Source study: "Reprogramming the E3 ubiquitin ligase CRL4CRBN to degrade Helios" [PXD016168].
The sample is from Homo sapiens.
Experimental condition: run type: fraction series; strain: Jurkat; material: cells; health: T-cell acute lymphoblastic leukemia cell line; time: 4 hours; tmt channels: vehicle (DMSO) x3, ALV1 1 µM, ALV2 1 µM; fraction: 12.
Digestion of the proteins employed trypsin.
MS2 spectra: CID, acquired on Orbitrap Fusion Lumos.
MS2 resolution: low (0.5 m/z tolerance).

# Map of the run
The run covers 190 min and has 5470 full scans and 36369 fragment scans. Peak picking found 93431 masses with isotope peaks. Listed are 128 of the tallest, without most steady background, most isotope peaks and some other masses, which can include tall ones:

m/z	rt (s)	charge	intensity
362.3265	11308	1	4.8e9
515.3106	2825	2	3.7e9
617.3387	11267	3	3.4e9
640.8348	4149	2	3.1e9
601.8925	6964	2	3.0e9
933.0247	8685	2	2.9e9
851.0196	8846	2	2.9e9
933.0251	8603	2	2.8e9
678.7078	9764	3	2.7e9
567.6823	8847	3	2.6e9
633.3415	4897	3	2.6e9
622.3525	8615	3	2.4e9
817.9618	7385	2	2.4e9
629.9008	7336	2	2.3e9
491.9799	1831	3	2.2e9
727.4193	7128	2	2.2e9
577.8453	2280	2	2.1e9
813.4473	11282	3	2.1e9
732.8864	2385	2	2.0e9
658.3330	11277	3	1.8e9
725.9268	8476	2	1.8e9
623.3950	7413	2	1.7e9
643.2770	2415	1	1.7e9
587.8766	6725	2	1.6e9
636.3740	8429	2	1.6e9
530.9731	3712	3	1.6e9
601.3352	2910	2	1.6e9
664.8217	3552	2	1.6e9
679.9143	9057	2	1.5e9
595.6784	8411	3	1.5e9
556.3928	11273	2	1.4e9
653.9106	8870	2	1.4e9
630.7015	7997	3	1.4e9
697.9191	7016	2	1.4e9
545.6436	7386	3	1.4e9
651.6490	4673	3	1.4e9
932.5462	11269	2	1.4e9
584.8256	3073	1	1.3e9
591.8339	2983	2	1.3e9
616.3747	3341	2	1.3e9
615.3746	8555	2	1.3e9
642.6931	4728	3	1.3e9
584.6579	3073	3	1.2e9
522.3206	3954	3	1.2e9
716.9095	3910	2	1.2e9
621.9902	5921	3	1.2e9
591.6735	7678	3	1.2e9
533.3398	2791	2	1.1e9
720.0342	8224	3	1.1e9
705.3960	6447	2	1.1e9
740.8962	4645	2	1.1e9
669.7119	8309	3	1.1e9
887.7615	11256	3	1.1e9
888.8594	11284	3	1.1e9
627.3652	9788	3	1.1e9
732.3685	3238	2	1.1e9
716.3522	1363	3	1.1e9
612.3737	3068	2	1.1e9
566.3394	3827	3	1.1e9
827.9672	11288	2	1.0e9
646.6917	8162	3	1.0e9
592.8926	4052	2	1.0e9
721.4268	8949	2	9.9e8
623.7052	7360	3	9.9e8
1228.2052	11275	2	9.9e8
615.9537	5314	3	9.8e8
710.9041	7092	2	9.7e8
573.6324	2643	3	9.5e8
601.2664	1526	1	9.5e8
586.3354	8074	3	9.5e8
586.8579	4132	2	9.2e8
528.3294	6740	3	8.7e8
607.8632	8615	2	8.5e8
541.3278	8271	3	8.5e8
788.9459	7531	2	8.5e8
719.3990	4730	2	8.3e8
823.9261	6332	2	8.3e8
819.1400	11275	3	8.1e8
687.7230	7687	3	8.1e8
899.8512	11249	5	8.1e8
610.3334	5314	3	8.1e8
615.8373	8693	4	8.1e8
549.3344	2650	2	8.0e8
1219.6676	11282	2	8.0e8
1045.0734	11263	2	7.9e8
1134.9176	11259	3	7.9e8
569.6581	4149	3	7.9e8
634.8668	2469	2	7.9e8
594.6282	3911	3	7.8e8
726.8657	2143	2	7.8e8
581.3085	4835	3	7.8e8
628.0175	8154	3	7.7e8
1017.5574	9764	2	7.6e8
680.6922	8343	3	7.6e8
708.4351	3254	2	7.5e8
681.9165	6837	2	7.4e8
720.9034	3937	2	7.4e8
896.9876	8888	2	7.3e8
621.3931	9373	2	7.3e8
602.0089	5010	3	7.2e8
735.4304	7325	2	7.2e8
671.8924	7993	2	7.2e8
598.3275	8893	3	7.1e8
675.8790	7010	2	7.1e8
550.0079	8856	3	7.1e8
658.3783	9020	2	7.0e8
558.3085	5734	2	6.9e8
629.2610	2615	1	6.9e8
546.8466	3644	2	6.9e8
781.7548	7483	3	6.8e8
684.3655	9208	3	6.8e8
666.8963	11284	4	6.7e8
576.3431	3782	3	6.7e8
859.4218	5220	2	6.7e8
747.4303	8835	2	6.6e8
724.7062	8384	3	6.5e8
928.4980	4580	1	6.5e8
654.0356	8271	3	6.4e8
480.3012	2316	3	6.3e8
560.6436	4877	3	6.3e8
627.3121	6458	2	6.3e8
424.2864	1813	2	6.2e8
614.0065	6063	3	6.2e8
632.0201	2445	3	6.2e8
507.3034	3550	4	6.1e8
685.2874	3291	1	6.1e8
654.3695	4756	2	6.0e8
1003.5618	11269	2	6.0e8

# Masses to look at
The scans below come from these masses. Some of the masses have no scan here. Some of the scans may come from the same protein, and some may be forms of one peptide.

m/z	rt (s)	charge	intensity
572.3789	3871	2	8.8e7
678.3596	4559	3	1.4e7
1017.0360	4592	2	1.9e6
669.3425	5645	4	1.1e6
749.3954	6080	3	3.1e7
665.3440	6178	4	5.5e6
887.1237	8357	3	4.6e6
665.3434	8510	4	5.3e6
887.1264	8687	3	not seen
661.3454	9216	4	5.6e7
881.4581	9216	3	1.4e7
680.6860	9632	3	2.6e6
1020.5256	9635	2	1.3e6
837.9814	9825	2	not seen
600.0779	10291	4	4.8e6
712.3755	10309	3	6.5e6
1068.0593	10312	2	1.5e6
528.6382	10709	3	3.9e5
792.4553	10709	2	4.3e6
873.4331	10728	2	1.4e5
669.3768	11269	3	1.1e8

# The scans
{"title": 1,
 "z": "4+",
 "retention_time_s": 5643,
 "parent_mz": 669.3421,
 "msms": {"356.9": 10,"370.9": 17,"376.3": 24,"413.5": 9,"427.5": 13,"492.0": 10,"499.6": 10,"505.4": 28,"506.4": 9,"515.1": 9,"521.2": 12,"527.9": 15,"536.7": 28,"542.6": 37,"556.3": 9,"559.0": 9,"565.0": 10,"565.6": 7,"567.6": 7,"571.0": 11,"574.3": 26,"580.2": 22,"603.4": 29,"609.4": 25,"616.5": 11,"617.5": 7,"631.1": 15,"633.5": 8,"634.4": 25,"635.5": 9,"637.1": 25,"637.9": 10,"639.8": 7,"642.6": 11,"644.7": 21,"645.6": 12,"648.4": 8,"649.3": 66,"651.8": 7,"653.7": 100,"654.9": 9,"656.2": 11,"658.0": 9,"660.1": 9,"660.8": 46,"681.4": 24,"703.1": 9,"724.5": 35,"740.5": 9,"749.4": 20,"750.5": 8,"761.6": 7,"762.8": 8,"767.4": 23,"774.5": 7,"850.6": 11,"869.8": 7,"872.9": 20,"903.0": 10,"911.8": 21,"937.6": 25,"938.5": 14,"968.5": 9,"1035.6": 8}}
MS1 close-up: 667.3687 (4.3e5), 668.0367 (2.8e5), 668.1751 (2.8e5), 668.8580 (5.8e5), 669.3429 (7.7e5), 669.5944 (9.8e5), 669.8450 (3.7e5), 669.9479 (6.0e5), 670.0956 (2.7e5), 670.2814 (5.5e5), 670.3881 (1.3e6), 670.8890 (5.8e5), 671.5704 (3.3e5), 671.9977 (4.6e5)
Rank 1: (tmt)-LLM(ox)HLEEM(ox)QHTISTDEEK(tmt), secure
Interpreted peaks:
b4++ 370.9
y1 376.3
b5++ 427.5
b6++ 492.0
y2 505.4
y2 M+1 506.4
b11+++ 542.6
b3 603.4
y3 634.4
y3 M+1 635.5
b16+++ 724.5
b4 740.5
y4 749.4
y4 M+1 750.5
y5 850.6
b12++ 869.8
y6 937.6
y6 M+1 938.5

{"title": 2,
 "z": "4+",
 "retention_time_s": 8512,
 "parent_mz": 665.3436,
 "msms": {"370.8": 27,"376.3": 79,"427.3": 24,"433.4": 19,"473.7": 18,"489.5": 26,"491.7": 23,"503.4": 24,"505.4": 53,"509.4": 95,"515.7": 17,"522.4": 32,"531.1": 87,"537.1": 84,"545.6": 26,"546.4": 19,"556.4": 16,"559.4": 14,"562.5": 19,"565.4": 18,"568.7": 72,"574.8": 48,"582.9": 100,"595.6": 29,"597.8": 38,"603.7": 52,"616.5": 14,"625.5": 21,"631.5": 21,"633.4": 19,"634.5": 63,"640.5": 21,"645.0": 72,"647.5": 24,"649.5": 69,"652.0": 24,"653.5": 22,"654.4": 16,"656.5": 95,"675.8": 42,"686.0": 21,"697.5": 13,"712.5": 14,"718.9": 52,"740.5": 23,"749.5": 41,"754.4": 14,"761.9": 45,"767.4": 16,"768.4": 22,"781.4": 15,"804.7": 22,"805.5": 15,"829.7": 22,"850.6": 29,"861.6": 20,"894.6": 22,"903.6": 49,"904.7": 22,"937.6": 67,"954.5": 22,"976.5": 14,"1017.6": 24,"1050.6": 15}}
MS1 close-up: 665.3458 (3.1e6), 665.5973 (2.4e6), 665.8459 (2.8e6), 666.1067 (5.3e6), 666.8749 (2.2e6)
Compared with scan 1, this peptide measures about 15.99 Da lighter. The peaks in common include scan 1's b4++, b5++, y1, y2, y3, y4, y5 and y6. Shifted by that mass, divided by the ion's charge: scan 1's b11+++ to 537.1, b12++ to 861.6, b16+++ to 718.9.
Rank 1: (tmt)-LLM(ox)HLEEMQHTISTDEEK(tmt), secure
Interpreted peaks:
b4++ 370.8
y1 376.3
b5++ 427.3
y2 505.4
b11+++ 537.1
b7++ 556.4
b12+++ 574.8
y3 634.5
y9++ 645.0
b15+++ 675.8
b9++ 686.0
a4 712.5
b16+++ 718.9
b4 740.5
y4 749.5
b10++ 754.4
b17+++ 761.9
y5 850.6
b12++ 861.6
y13++ 903.6
y6 937.6
y7 1050.6

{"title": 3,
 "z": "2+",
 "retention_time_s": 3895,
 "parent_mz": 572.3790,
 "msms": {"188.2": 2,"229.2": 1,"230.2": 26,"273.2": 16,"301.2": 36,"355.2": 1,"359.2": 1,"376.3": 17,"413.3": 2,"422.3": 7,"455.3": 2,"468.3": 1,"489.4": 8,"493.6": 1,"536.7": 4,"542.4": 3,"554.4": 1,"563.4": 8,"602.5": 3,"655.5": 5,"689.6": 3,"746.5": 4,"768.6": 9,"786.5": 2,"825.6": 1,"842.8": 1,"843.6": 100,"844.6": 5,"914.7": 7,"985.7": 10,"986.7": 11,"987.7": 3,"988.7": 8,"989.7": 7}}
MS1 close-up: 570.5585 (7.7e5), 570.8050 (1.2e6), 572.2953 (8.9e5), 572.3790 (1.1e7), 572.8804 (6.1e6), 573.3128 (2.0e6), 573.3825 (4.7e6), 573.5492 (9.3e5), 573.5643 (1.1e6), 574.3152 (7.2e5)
Rank 1: (tmt)-APGSLIK(tmt), secure
Interpreted peaks:
a1 273.2
b1 301.2
y1 376.3
y6++ 422.3
y2 489.4
b4 542.4
prec-H2O++ 563.4
y3 602.5
b5 655.5
y4 689.6
y5 746.5
b6 768.6
y6-H2O 825.6
y6 843.6
y6 M+1 844.6

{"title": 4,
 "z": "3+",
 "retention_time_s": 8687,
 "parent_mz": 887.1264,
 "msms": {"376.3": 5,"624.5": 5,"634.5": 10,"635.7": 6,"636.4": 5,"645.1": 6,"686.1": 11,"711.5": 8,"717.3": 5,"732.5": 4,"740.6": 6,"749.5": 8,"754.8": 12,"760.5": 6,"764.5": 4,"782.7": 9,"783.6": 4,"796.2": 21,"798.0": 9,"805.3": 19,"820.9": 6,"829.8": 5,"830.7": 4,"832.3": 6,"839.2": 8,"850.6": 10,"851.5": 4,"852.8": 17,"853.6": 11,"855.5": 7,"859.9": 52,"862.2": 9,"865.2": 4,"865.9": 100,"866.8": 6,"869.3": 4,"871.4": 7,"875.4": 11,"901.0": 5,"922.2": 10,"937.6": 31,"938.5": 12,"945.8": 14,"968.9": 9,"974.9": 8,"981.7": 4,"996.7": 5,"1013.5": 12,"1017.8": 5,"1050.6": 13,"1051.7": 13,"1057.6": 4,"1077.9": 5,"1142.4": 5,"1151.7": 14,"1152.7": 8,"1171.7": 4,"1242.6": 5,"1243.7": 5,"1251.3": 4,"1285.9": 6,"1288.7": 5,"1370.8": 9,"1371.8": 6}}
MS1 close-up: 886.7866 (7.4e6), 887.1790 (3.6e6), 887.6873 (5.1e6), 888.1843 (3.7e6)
Rank 1: (tmt)-LLM(ox)HLEEMQHTISTDEEK(tmt) isolated at M+1, favoured; alternatively (tmt)-LLM(ox)HLEEMQ(deam)HTISTDEEK(tmt), outside chance
A deamidated peptide is hard to tell from a heavier isotope of the unmodified one.
Interpreted peaks (first sequence):
y1 376.3
y3 634.5
y9++ 645.1
b9++ 686.1
y4-NH3 732.5
b4 740.6
y4 749.5
b10++ 754.8
b11-H2O++ 796.2
b11++ 805.3
y12++ 839.2
y5 850.6
y5 M+1 851.5
b12-H2O++ 852.8
y6 937.6
y6 M+1 938.5
b15++ 1013.5
y7 1050.6
y8 1151.7
y8 M+1 1152.7
b8 1242.6
b8 M+1 1243.7
y9 1288.7
b9 1370.8
b9 M+1 1371.8

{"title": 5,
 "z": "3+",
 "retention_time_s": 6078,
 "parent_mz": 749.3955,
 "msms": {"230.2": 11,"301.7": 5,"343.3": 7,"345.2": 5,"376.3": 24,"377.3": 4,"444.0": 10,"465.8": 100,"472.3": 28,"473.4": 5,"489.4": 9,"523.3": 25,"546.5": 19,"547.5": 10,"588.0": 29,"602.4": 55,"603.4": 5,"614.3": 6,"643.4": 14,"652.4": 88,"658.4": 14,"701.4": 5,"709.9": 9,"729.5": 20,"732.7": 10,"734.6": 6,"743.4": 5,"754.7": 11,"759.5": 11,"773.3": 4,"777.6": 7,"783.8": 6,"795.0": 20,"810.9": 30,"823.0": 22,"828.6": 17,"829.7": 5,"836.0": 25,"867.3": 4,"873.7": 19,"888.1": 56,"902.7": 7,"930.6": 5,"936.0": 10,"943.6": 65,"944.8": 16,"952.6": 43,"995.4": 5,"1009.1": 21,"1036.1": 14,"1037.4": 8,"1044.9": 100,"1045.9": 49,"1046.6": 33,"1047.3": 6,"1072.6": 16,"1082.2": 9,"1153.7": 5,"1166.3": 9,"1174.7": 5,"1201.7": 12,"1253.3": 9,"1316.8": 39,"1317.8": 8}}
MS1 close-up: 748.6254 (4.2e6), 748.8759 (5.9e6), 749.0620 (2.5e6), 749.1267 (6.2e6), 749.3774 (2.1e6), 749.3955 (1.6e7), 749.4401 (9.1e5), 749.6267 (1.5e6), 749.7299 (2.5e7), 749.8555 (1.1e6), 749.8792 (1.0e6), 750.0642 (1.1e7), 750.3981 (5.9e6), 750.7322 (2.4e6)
Rank 1: (tmt)-LEWAVDEEDTARPEK(tmt), secure
Interpreted peaks:
y3++ 301.7
b1 343.3
y1 376.3
y1 M+1 377.3
y6++ 465.8
b2 472.3
b2 M+1 473.4
y7++ 523.3
y8++ 588.0
y3 602.4
y3 M+1 603.4
y9-H2O++ 643.4
y9++ 652.4
b3 658.4
b4 729.5
prec-H2O+++ 743.4
y11++ 759.5
y12++ 795.0
b12++ 823.0
b5 828.6
y13++ 888.1
y6 930.6
b14++ 936.0
b6 943.6
b6 M+1 944.8
y14++ 952.6
b7 1072.6
y8 1174.7
b8 1201.7
b9 1316.8
b9 M+1 1317.8

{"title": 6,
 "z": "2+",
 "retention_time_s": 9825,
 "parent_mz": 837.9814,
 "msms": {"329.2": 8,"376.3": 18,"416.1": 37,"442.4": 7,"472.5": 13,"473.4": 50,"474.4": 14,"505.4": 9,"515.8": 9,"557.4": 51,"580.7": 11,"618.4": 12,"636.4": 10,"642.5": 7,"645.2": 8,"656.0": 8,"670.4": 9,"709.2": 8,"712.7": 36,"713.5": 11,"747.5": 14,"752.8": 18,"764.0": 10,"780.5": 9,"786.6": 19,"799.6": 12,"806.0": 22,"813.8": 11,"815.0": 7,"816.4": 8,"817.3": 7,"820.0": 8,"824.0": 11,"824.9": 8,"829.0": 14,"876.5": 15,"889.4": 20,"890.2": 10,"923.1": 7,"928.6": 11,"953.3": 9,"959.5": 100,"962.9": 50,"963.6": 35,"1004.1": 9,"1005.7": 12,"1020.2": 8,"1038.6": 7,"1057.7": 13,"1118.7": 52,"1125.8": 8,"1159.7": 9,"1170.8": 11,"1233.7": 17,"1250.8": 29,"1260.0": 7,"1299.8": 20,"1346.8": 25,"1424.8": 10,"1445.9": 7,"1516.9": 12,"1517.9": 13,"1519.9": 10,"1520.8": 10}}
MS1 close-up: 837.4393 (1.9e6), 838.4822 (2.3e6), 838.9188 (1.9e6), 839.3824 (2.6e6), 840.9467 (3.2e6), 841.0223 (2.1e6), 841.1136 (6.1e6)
Rank 1: (tmt)-VLDLEEELEK(tmt), secure
Interpreted peaks:
b1 329.2
y1 376.3
b2 442.4
y2 505.4
b3 557.4
y3 618.4
a4 642.5
b4 670.4
y4 747.5
b5 799.6
prec-H2O++ 829.0
y5 876.5
b6 928.6
y6 1005.7
b7 1057.7
y7 1118.7
b8 1170.8
y8 1233.7
b9 1299.8
y9 1346.8

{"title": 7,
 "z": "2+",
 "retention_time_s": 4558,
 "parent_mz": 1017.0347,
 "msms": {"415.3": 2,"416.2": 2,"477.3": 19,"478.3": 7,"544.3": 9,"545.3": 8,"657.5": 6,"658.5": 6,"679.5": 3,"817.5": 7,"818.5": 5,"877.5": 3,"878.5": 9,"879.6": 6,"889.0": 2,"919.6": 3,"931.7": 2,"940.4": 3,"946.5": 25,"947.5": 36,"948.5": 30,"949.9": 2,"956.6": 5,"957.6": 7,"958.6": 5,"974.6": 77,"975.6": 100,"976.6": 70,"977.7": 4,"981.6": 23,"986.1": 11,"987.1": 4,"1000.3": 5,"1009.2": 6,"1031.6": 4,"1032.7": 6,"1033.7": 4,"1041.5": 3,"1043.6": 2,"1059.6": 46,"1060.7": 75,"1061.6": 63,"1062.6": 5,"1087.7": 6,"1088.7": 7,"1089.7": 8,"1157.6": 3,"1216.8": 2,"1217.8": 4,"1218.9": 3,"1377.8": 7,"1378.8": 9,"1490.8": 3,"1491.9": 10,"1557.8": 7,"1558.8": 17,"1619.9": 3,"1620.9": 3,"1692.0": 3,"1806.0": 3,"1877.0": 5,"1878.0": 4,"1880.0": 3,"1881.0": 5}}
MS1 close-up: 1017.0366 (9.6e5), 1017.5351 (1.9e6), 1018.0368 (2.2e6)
Rank 1: (tmt)-NAELC(cam)EIPPTSDTK(tmt), secure
Interpreted peaks:
b2 415.3
y2 477.3
y2 M+1 478.3
b3 544.3
b4 657.5
y4 679.5
b5 817.5
y6 877.5
b6 946.5
y7-H2O 956.6
y7-NH3 957.6
y7-NH3 M+1 958.6
y7 974.6
b7-H2O 1041.5
b7 1059.6
y8 1087.7
y9 1216.8

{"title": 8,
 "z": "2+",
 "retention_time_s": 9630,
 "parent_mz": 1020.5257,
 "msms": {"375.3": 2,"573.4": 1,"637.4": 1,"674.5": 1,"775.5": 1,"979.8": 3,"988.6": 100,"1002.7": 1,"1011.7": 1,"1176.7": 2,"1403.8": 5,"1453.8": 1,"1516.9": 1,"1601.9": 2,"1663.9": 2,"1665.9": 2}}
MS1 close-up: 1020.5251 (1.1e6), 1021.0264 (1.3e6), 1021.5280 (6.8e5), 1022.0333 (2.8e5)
Rank 1: (tmt)-M(ox)FIGGLSWQTSPDSLR, probable
Interpreted peaks:
y3 375.3
b3 637.4
y6 674.5
y7 775.5
y10 1176.7
y13 1403.8
b11 1453.8
y14 1516.9
y15 1663.9
b13 1665.9

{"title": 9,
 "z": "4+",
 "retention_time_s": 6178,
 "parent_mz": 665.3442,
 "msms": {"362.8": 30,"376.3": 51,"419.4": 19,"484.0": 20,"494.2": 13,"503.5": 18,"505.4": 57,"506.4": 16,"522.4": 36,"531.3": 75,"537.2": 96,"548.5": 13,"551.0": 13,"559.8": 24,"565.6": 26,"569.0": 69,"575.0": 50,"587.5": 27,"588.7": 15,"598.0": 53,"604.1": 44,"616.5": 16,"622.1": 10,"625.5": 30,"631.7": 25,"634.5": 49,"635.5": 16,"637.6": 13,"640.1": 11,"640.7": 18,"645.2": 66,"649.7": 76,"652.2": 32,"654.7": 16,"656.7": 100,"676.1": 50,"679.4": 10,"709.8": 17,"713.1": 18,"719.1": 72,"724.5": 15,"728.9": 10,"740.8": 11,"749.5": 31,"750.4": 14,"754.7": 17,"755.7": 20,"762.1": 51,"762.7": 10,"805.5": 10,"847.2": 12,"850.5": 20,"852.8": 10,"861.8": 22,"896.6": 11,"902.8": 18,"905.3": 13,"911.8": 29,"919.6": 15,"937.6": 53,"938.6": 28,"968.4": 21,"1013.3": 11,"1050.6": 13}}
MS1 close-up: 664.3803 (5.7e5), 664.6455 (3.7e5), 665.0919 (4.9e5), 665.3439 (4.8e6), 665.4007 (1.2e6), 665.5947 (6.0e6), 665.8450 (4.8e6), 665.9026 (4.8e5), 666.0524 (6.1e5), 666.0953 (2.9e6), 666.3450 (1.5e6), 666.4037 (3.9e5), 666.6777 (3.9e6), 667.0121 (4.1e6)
The same precursor as scan 2, but 39 min earlier. A modification may sit on another residue here, which would move the fragments between the two sites. Shared peaks include that scan's y1, y2, y3, y4, y5, y6, y7 and y9++.
Rank 1: (tmt)-LLMHLEEM(ox)QHTISTDEEK(tmt), secure
Interpreted peaks:
b4++ 362.8
y1 376.3
b5++ 419.4
b6++ 484.0
y2 505.4
y2 M+1 506.4
b11+++ 537.2
b7++ 548.5
b12+++ 575.0
b3 587.5
b13+++ 604.1
b8++ 622.1
y3 634.5
y3 M+1 635.5
y9++ 645.2
b15+++ 676.1
b16+++ 719.1
b4 724.5
y4 749.5
y4 M+1 750.4
b10++ 754.7
b17+++ 762.1
y12++ 847.2
y5 850.5
b12++ 861.8
b13++ 905.3
y13++ 911.8
y6 937.6
y6 M+1 938.6
y14++ 968.4
b15++ 1013.3
y7 1050.6

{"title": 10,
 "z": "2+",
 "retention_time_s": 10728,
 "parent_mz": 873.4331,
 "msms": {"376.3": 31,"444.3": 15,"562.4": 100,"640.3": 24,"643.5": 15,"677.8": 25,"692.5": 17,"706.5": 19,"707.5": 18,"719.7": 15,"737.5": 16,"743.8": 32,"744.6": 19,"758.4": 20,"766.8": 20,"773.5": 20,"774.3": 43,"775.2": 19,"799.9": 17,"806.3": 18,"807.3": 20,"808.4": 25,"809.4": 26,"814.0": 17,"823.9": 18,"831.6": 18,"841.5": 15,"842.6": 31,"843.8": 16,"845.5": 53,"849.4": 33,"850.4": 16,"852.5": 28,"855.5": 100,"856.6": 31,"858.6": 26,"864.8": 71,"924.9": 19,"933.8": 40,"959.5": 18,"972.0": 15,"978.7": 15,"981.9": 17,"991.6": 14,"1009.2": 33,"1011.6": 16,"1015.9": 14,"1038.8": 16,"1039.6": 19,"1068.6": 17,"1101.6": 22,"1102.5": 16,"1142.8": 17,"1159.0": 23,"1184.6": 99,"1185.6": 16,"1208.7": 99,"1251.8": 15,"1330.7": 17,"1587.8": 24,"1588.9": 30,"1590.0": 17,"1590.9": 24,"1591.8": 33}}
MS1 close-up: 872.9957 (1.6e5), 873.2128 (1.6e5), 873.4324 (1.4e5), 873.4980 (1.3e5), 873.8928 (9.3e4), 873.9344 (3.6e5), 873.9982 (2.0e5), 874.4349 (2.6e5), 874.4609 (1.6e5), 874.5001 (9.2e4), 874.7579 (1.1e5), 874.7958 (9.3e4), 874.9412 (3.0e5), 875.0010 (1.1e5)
Rank 1: (tmt)-WNNYMMDWK(tmt), secure
Interpreted peaks:
y1 376.3
y2 562.4
b4 807.3
y4 808.4
prec-H2O++ 864.8
y6 1102.5
b7 1184.6
b7 M+1 1185.6
y8 1330.7

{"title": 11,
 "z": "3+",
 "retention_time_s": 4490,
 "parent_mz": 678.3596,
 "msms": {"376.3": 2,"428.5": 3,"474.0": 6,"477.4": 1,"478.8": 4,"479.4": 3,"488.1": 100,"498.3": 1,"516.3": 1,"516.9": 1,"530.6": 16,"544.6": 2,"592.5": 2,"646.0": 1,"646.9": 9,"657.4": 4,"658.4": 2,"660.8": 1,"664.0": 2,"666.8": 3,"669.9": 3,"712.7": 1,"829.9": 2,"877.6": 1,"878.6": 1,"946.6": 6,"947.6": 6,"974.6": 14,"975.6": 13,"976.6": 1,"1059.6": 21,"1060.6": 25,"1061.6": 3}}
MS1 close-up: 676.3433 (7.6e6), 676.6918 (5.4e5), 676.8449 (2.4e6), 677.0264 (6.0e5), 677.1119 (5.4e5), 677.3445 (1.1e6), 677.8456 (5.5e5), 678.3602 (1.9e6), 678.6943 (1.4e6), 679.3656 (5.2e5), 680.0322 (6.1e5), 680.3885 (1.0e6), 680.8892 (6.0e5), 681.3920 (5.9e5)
Same neutral mass as scan 7, at another charge. Recurring here: that scan's b4, b6, b7 and y7.
Rank 1: (tmt)-NAELC(cam)EIPPTSDTK(tmt), secure
Interpreted peaks:
b6++ 474.0
y7-H2O++ 478.8
y7++ 488.1
b7++ 530.6
b4 657.4
b4 M+1 658.4
b6 946.6
y7 974.6
b7 1059.6

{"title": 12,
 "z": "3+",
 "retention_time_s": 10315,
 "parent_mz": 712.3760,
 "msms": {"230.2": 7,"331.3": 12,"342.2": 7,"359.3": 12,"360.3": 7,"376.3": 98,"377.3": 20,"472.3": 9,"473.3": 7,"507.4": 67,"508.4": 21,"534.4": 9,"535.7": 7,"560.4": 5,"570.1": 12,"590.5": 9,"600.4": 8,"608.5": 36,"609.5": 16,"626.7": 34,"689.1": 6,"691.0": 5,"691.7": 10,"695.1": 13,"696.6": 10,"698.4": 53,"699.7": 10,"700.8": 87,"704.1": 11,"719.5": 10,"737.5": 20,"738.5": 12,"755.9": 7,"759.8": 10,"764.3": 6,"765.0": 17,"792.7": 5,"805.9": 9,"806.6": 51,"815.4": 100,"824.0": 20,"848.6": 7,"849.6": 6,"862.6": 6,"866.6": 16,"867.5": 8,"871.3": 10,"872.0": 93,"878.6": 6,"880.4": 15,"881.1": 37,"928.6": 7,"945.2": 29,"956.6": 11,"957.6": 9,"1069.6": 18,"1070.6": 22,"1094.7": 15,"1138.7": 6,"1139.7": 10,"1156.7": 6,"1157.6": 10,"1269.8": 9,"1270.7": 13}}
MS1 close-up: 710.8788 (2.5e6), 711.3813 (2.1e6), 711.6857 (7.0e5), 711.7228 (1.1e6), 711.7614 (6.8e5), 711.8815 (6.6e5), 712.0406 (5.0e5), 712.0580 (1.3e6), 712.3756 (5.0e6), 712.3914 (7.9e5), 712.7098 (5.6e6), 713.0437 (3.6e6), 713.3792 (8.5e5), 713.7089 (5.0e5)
Rank 1: TQEIQENLLSLEETMK(tmt), secure
Interpreted peaks:
b2 230.2
a3 331.3
b3-NH3 342.2
b3 359.3
y1 376.3
y1 M+1 377.3
b4 472.3
y2 507.4
y2 M+1 508.4
b10-H2O++ 570.1
y8++ or y3-H2O 590.5
b5 600.4
y3 608.5
y3 M+1 609.5
b11-H2O++ 626.7
b12-H2O++ 691.0
y10-H2O++ 695.1
y10++ 704.1
y4-H2O 719.5
y4 737.5
y4 M+1 738.5
b13++ 764.3
b14++ 815.4
y5-H2O 848.6
y5 866.6
y5 M+1 867.5
b8 956.6
b9 1069.6
b10-H2O 1138.7
b10-NH3 1139.7
b10 1156.7
b11 1269.8

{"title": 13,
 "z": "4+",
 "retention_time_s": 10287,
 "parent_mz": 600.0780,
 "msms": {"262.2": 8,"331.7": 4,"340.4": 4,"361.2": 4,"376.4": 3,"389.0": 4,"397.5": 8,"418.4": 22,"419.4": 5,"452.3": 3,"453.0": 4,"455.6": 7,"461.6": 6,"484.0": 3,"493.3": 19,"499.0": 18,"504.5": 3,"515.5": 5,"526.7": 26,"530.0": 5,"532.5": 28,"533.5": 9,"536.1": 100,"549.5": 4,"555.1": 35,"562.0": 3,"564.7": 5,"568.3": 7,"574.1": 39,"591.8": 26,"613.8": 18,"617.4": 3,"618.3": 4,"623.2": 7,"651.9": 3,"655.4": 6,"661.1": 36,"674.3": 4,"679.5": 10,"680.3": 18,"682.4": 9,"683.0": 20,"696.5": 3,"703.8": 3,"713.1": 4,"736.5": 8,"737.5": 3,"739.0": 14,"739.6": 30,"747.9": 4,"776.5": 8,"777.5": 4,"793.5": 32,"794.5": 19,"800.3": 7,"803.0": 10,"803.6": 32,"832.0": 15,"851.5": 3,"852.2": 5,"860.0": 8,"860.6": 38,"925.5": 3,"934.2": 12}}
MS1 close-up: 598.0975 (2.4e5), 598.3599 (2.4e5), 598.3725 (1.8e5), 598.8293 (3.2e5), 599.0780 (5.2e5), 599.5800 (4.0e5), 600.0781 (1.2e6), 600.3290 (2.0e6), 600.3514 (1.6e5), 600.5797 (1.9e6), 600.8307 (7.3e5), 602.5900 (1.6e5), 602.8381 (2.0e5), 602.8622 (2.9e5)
Rank 1: (tmt)-YLLDHLHLELQGGFNGVSR, secure
Interpreted peaks:
y2 262.2
y3 361.2
y4 418.4
y4 M+1 419.4
y5 532.5
y5 M+1 533.5
b11+++ 536.1
b12+++ 555.1
b13+++ 574.1
b15+++ 661.1
y6 679.5
b9++ 682.4
y7 736.5
y7 M+1 737.5
b10++ 739.0
y8-NH3 776.5
y8-NH3 M+1 777.5
y8 793.5
y8 M+1 794.5
b11++ 803.0
b13++ 860.0

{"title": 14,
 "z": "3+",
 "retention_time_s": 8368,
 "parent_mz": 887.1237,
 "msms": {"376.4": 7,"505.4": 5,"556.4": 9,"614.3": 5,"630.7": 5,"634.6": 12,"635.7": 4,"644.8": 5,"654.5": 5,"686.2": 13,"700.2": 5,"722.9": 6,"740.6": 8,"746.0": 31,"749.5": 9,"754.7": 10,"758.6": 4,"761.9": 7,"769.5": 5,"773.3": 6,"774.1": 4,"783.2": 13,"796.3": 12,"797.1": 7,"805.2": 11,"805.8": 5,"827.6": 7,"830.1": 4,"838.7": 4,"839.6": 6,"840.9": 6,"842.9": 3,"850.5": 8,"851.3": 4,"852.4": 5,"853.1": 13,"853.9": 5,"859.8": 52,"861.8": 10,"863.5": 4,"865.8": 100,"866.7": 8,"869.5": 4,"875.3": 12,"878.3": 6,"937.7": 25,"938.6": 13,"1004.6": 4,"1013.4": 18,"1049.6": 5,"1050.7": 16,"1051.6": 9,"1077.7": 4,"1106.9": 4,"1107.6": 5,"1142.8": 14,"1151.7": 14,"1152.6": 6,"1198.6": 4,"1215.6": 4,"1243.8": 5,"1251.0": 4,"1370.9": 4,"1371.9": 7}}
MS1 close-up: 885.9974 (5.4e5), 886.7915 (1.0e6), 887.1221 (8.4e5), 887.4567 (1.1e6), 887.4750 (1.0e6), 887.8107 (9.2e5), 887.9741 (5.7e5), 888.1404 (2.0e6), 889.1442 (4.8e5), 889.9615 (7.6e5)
Rank 1: (tmt)-LLM(ox)HLEEMQHTISTDEEK(tmt) isolated at M+1, secure
Interpreted peaks:
y1 376.4
y2 505.4
b7++ 556.4
y3 634.6
y3 M+1 635.7
b9++ or y15+++ 686.2
b4 740.6
y4 749.5
b10++ 754.7
b11-H2O++ 796.3
b11++ 805.2
y5 850.5
y5 M+1 851.3
b12++ 861.8
y6 937.7
y6 M+1 938.6
b15++ 1013.4
y7 1050.7
y7 M+1 1051.6
b16++ 1077.7
y8 1151.7
y8 M+1 1152.6
b9 1370.9

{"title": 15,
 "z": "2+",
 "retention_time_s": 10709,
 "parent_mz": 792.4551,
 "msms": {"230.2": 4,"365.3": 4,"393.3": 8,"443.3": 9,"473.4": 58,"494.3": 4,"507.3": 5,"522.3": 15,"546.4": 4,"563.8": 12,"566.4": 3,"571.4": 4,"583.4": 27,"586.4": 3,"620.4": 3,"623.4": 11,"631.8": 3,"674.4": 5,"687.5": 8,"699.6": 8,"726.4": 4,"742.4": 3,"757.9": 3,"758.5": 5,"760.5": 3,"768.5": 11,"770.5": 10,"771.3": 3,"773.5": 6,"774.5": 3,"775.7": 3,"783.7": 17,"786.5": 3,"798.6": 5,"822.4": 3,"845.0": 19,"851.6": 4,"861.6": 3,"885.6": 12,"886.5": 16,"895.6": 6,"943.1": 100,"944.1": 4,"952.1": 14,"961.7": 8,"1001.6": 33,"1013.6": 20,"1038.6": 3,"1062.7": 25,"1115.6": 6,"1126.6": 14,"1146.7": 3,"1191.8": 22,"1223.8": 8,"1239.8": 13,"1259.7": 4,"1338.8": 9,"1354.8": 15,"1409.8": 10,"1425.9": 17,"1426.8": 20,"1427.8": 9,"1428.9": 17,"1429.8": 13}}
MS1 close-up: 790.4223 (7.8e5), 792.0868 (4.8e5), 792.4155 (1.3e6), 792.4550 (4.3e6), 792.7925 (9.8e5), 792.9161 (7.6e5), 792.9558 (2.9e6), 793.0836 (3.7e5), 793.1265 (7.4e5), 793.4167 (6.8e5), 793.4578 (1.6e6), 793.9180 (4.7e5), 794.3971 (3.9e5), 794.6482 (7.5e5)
Rank 1: (tmt)-YETYVQLLVAR, secure
Interpreted peaks:
a1 365.3
b1 393.3
a2 494.3
b2 522.3
y5 571.4
b3 623.4
y6 699.6
a4 758.5
b4-H2O 768.5
prec-H2O++ 783.7
b4 786.5
y7 798.6
b5 885.6
y8 961.7
b6 1013.6
y9 1062.7
b7 1126.6
y10 1191.8
b8 1239.8
b9 1338.8
b10 1409.8

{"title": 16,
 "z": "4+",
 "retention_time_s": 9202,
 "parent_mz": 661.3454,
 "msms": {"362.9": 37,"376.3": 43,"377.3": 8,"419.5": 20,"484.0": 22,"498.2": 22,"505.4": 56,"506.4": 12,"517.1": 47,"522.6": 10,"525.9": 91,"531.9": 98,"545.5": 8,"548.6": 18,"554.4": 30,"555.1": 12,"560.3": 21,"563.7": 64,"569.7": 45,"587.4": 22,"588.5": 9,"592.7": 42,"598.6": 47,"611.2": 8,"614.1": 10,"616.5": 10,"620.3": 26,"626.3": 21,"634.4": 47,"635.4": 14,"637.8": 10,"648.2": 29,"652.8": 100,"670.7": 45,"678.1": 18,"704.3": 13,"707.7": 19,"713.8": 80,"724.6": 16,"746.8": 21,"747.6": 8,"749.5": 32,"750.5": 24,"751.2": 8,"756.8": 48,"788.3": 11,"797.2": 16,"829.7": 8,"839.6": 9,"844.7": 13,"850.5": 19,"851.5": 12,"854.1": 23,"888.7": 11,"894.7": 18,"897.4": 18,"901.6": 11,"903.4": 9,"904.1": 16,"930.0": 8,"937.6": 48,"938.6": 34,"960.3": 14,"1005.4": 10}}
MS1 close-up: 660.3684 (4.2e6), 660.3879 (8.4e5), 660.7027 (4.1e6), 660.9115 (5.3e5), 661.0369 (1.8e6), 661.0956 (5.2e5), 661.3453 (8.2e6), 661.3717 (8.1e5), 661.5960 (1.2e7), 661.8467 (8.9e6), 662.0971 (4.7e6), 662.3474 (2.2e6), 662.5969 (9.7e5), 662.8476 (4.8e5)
Against scan 2, this peptide measures about 15.99 Da lighter. Shared peaks include that scan's y1, y2, y3, y4, y5 and y6. Shifted by that mass, divided by the ion's charge: that scan's b4 to 724.6, b4++ to 362.9, b5++ to 419.5, b7++ to 548.6, b9++ to 678.1.
Rank 1: (tmt)-LLMHLEEMQHTISTDEEK(tmt), secure
Interpreted peaks:
b4++ 362.9
y1 376.3
y1 M+1 377.3
b5++ 419.5
b6++ 484.0
y2 505.4
y2 M+1 506.4
b11+++ 531.9
b7++ 548.6
b12+++ 569.7
b3 587.4
b3 M+1 588.5
b13+++ 598.6
b8++ 614.1
y3-H2O 616.5
y3 634.4
y3 M+1 635.4
b15+++ 670.7
b9++ 678.1
b4 724.6
y4 749.5
b17+++ 756.8
b11++ 797.2
y5 850.5
y5 M+1 851.5
y6 937.6
y6 M+1 938.6
y14++ 960.3
b15++ 1005.4

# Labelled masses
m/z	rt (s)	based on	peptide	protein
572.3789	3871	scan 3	(tmt)-APGSLIK(tmt)	GALNT2
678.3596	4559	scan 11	(tmt)-NAELC(cam)EIPPTSDTK(tmt)	UBXN4
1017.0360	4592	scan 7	(tmt)-NAELC(cam)EIPPTSDTK(tmt)	UBXN4
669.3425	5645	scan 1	(tmt)-LLM(ox)HLEEM(ox)QHTISTDEEK(tmt)	ARHGEF1
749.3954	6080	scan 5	(tmt)-LEWAVDEEDTARPEK(tmt)	PSD4
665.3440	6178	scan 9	(tmt)-LLMHLEEM(ox)QHTISTDEEK(tmt)	ARHGEF1
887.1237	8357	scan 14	(tmt)-LLM(ox)HLEEMQHTISTDEEK(tmt) isolated at M+1	ARHGEF1
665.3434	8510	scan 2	(tmt)-LLM(ox)HLEEMQHTISTDEEK(tmt)	ARHGEF1
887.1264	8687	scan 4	(tmt)-LLM(ox)HLEEMQHTISTDEEK(tmt) isolated at M+1 (uncertain)	ARHGEF1
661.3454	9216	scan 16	(tmt)-LLMHLEEMQHTISTDEEK(tmt)	ARHGEF1
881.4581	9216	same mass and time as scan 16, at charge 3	(tmt)-LLMHLEEMQHTISTDEEK(tmt)	ARHGEF1
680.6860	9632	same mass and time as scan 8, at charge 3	(tmt)-M(ox)FIGGLSWQTSPDSLR	MSI2
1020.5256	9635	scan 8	(tmt)-M(ox)FIGGLSWQTSPDSLR	MSI2
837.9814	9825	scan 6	(tmt)-VLDLEEELEK(tmt)	PSD4
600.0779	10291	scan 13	(tmt)-YLLDHLHLELQGGFNGVSR	USP3
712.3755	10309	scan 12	TQEIQENLLSLEETMK(tmt)	ARHGEF1
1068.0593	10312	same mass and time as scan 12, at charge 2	TQEIQENLLSLEETMK(tmt)	ARHGEF1
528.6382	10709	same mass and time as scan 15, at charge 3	(tmt)-YETYVQLLVAR	PSD4
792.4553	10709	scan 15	(tmt)-YETYVQLLVAR	PSD4
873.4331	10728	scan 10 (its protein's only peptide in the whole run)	(tmt)-WNNYMMDWK(tmt)	BCHE (rests on one peptide)
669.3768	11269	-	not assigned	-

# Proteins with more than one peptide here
- Scans 1, 2, 4, 9, 12, 14 and 16: 2 peptides of Rho guanine nucleotide exchange factor 1 (ARHGEF1, Q92888). These scans cover residues 197-214 and 867-882 of its 912 residues.
- Scans 5, 6 and 15: 3 peptides of PH and SEC7 domain-containing protein 4 (PSD4, Q8NDX1). These scans cover residues 167-176, 738-752 and 975-985 of its 1056 residues.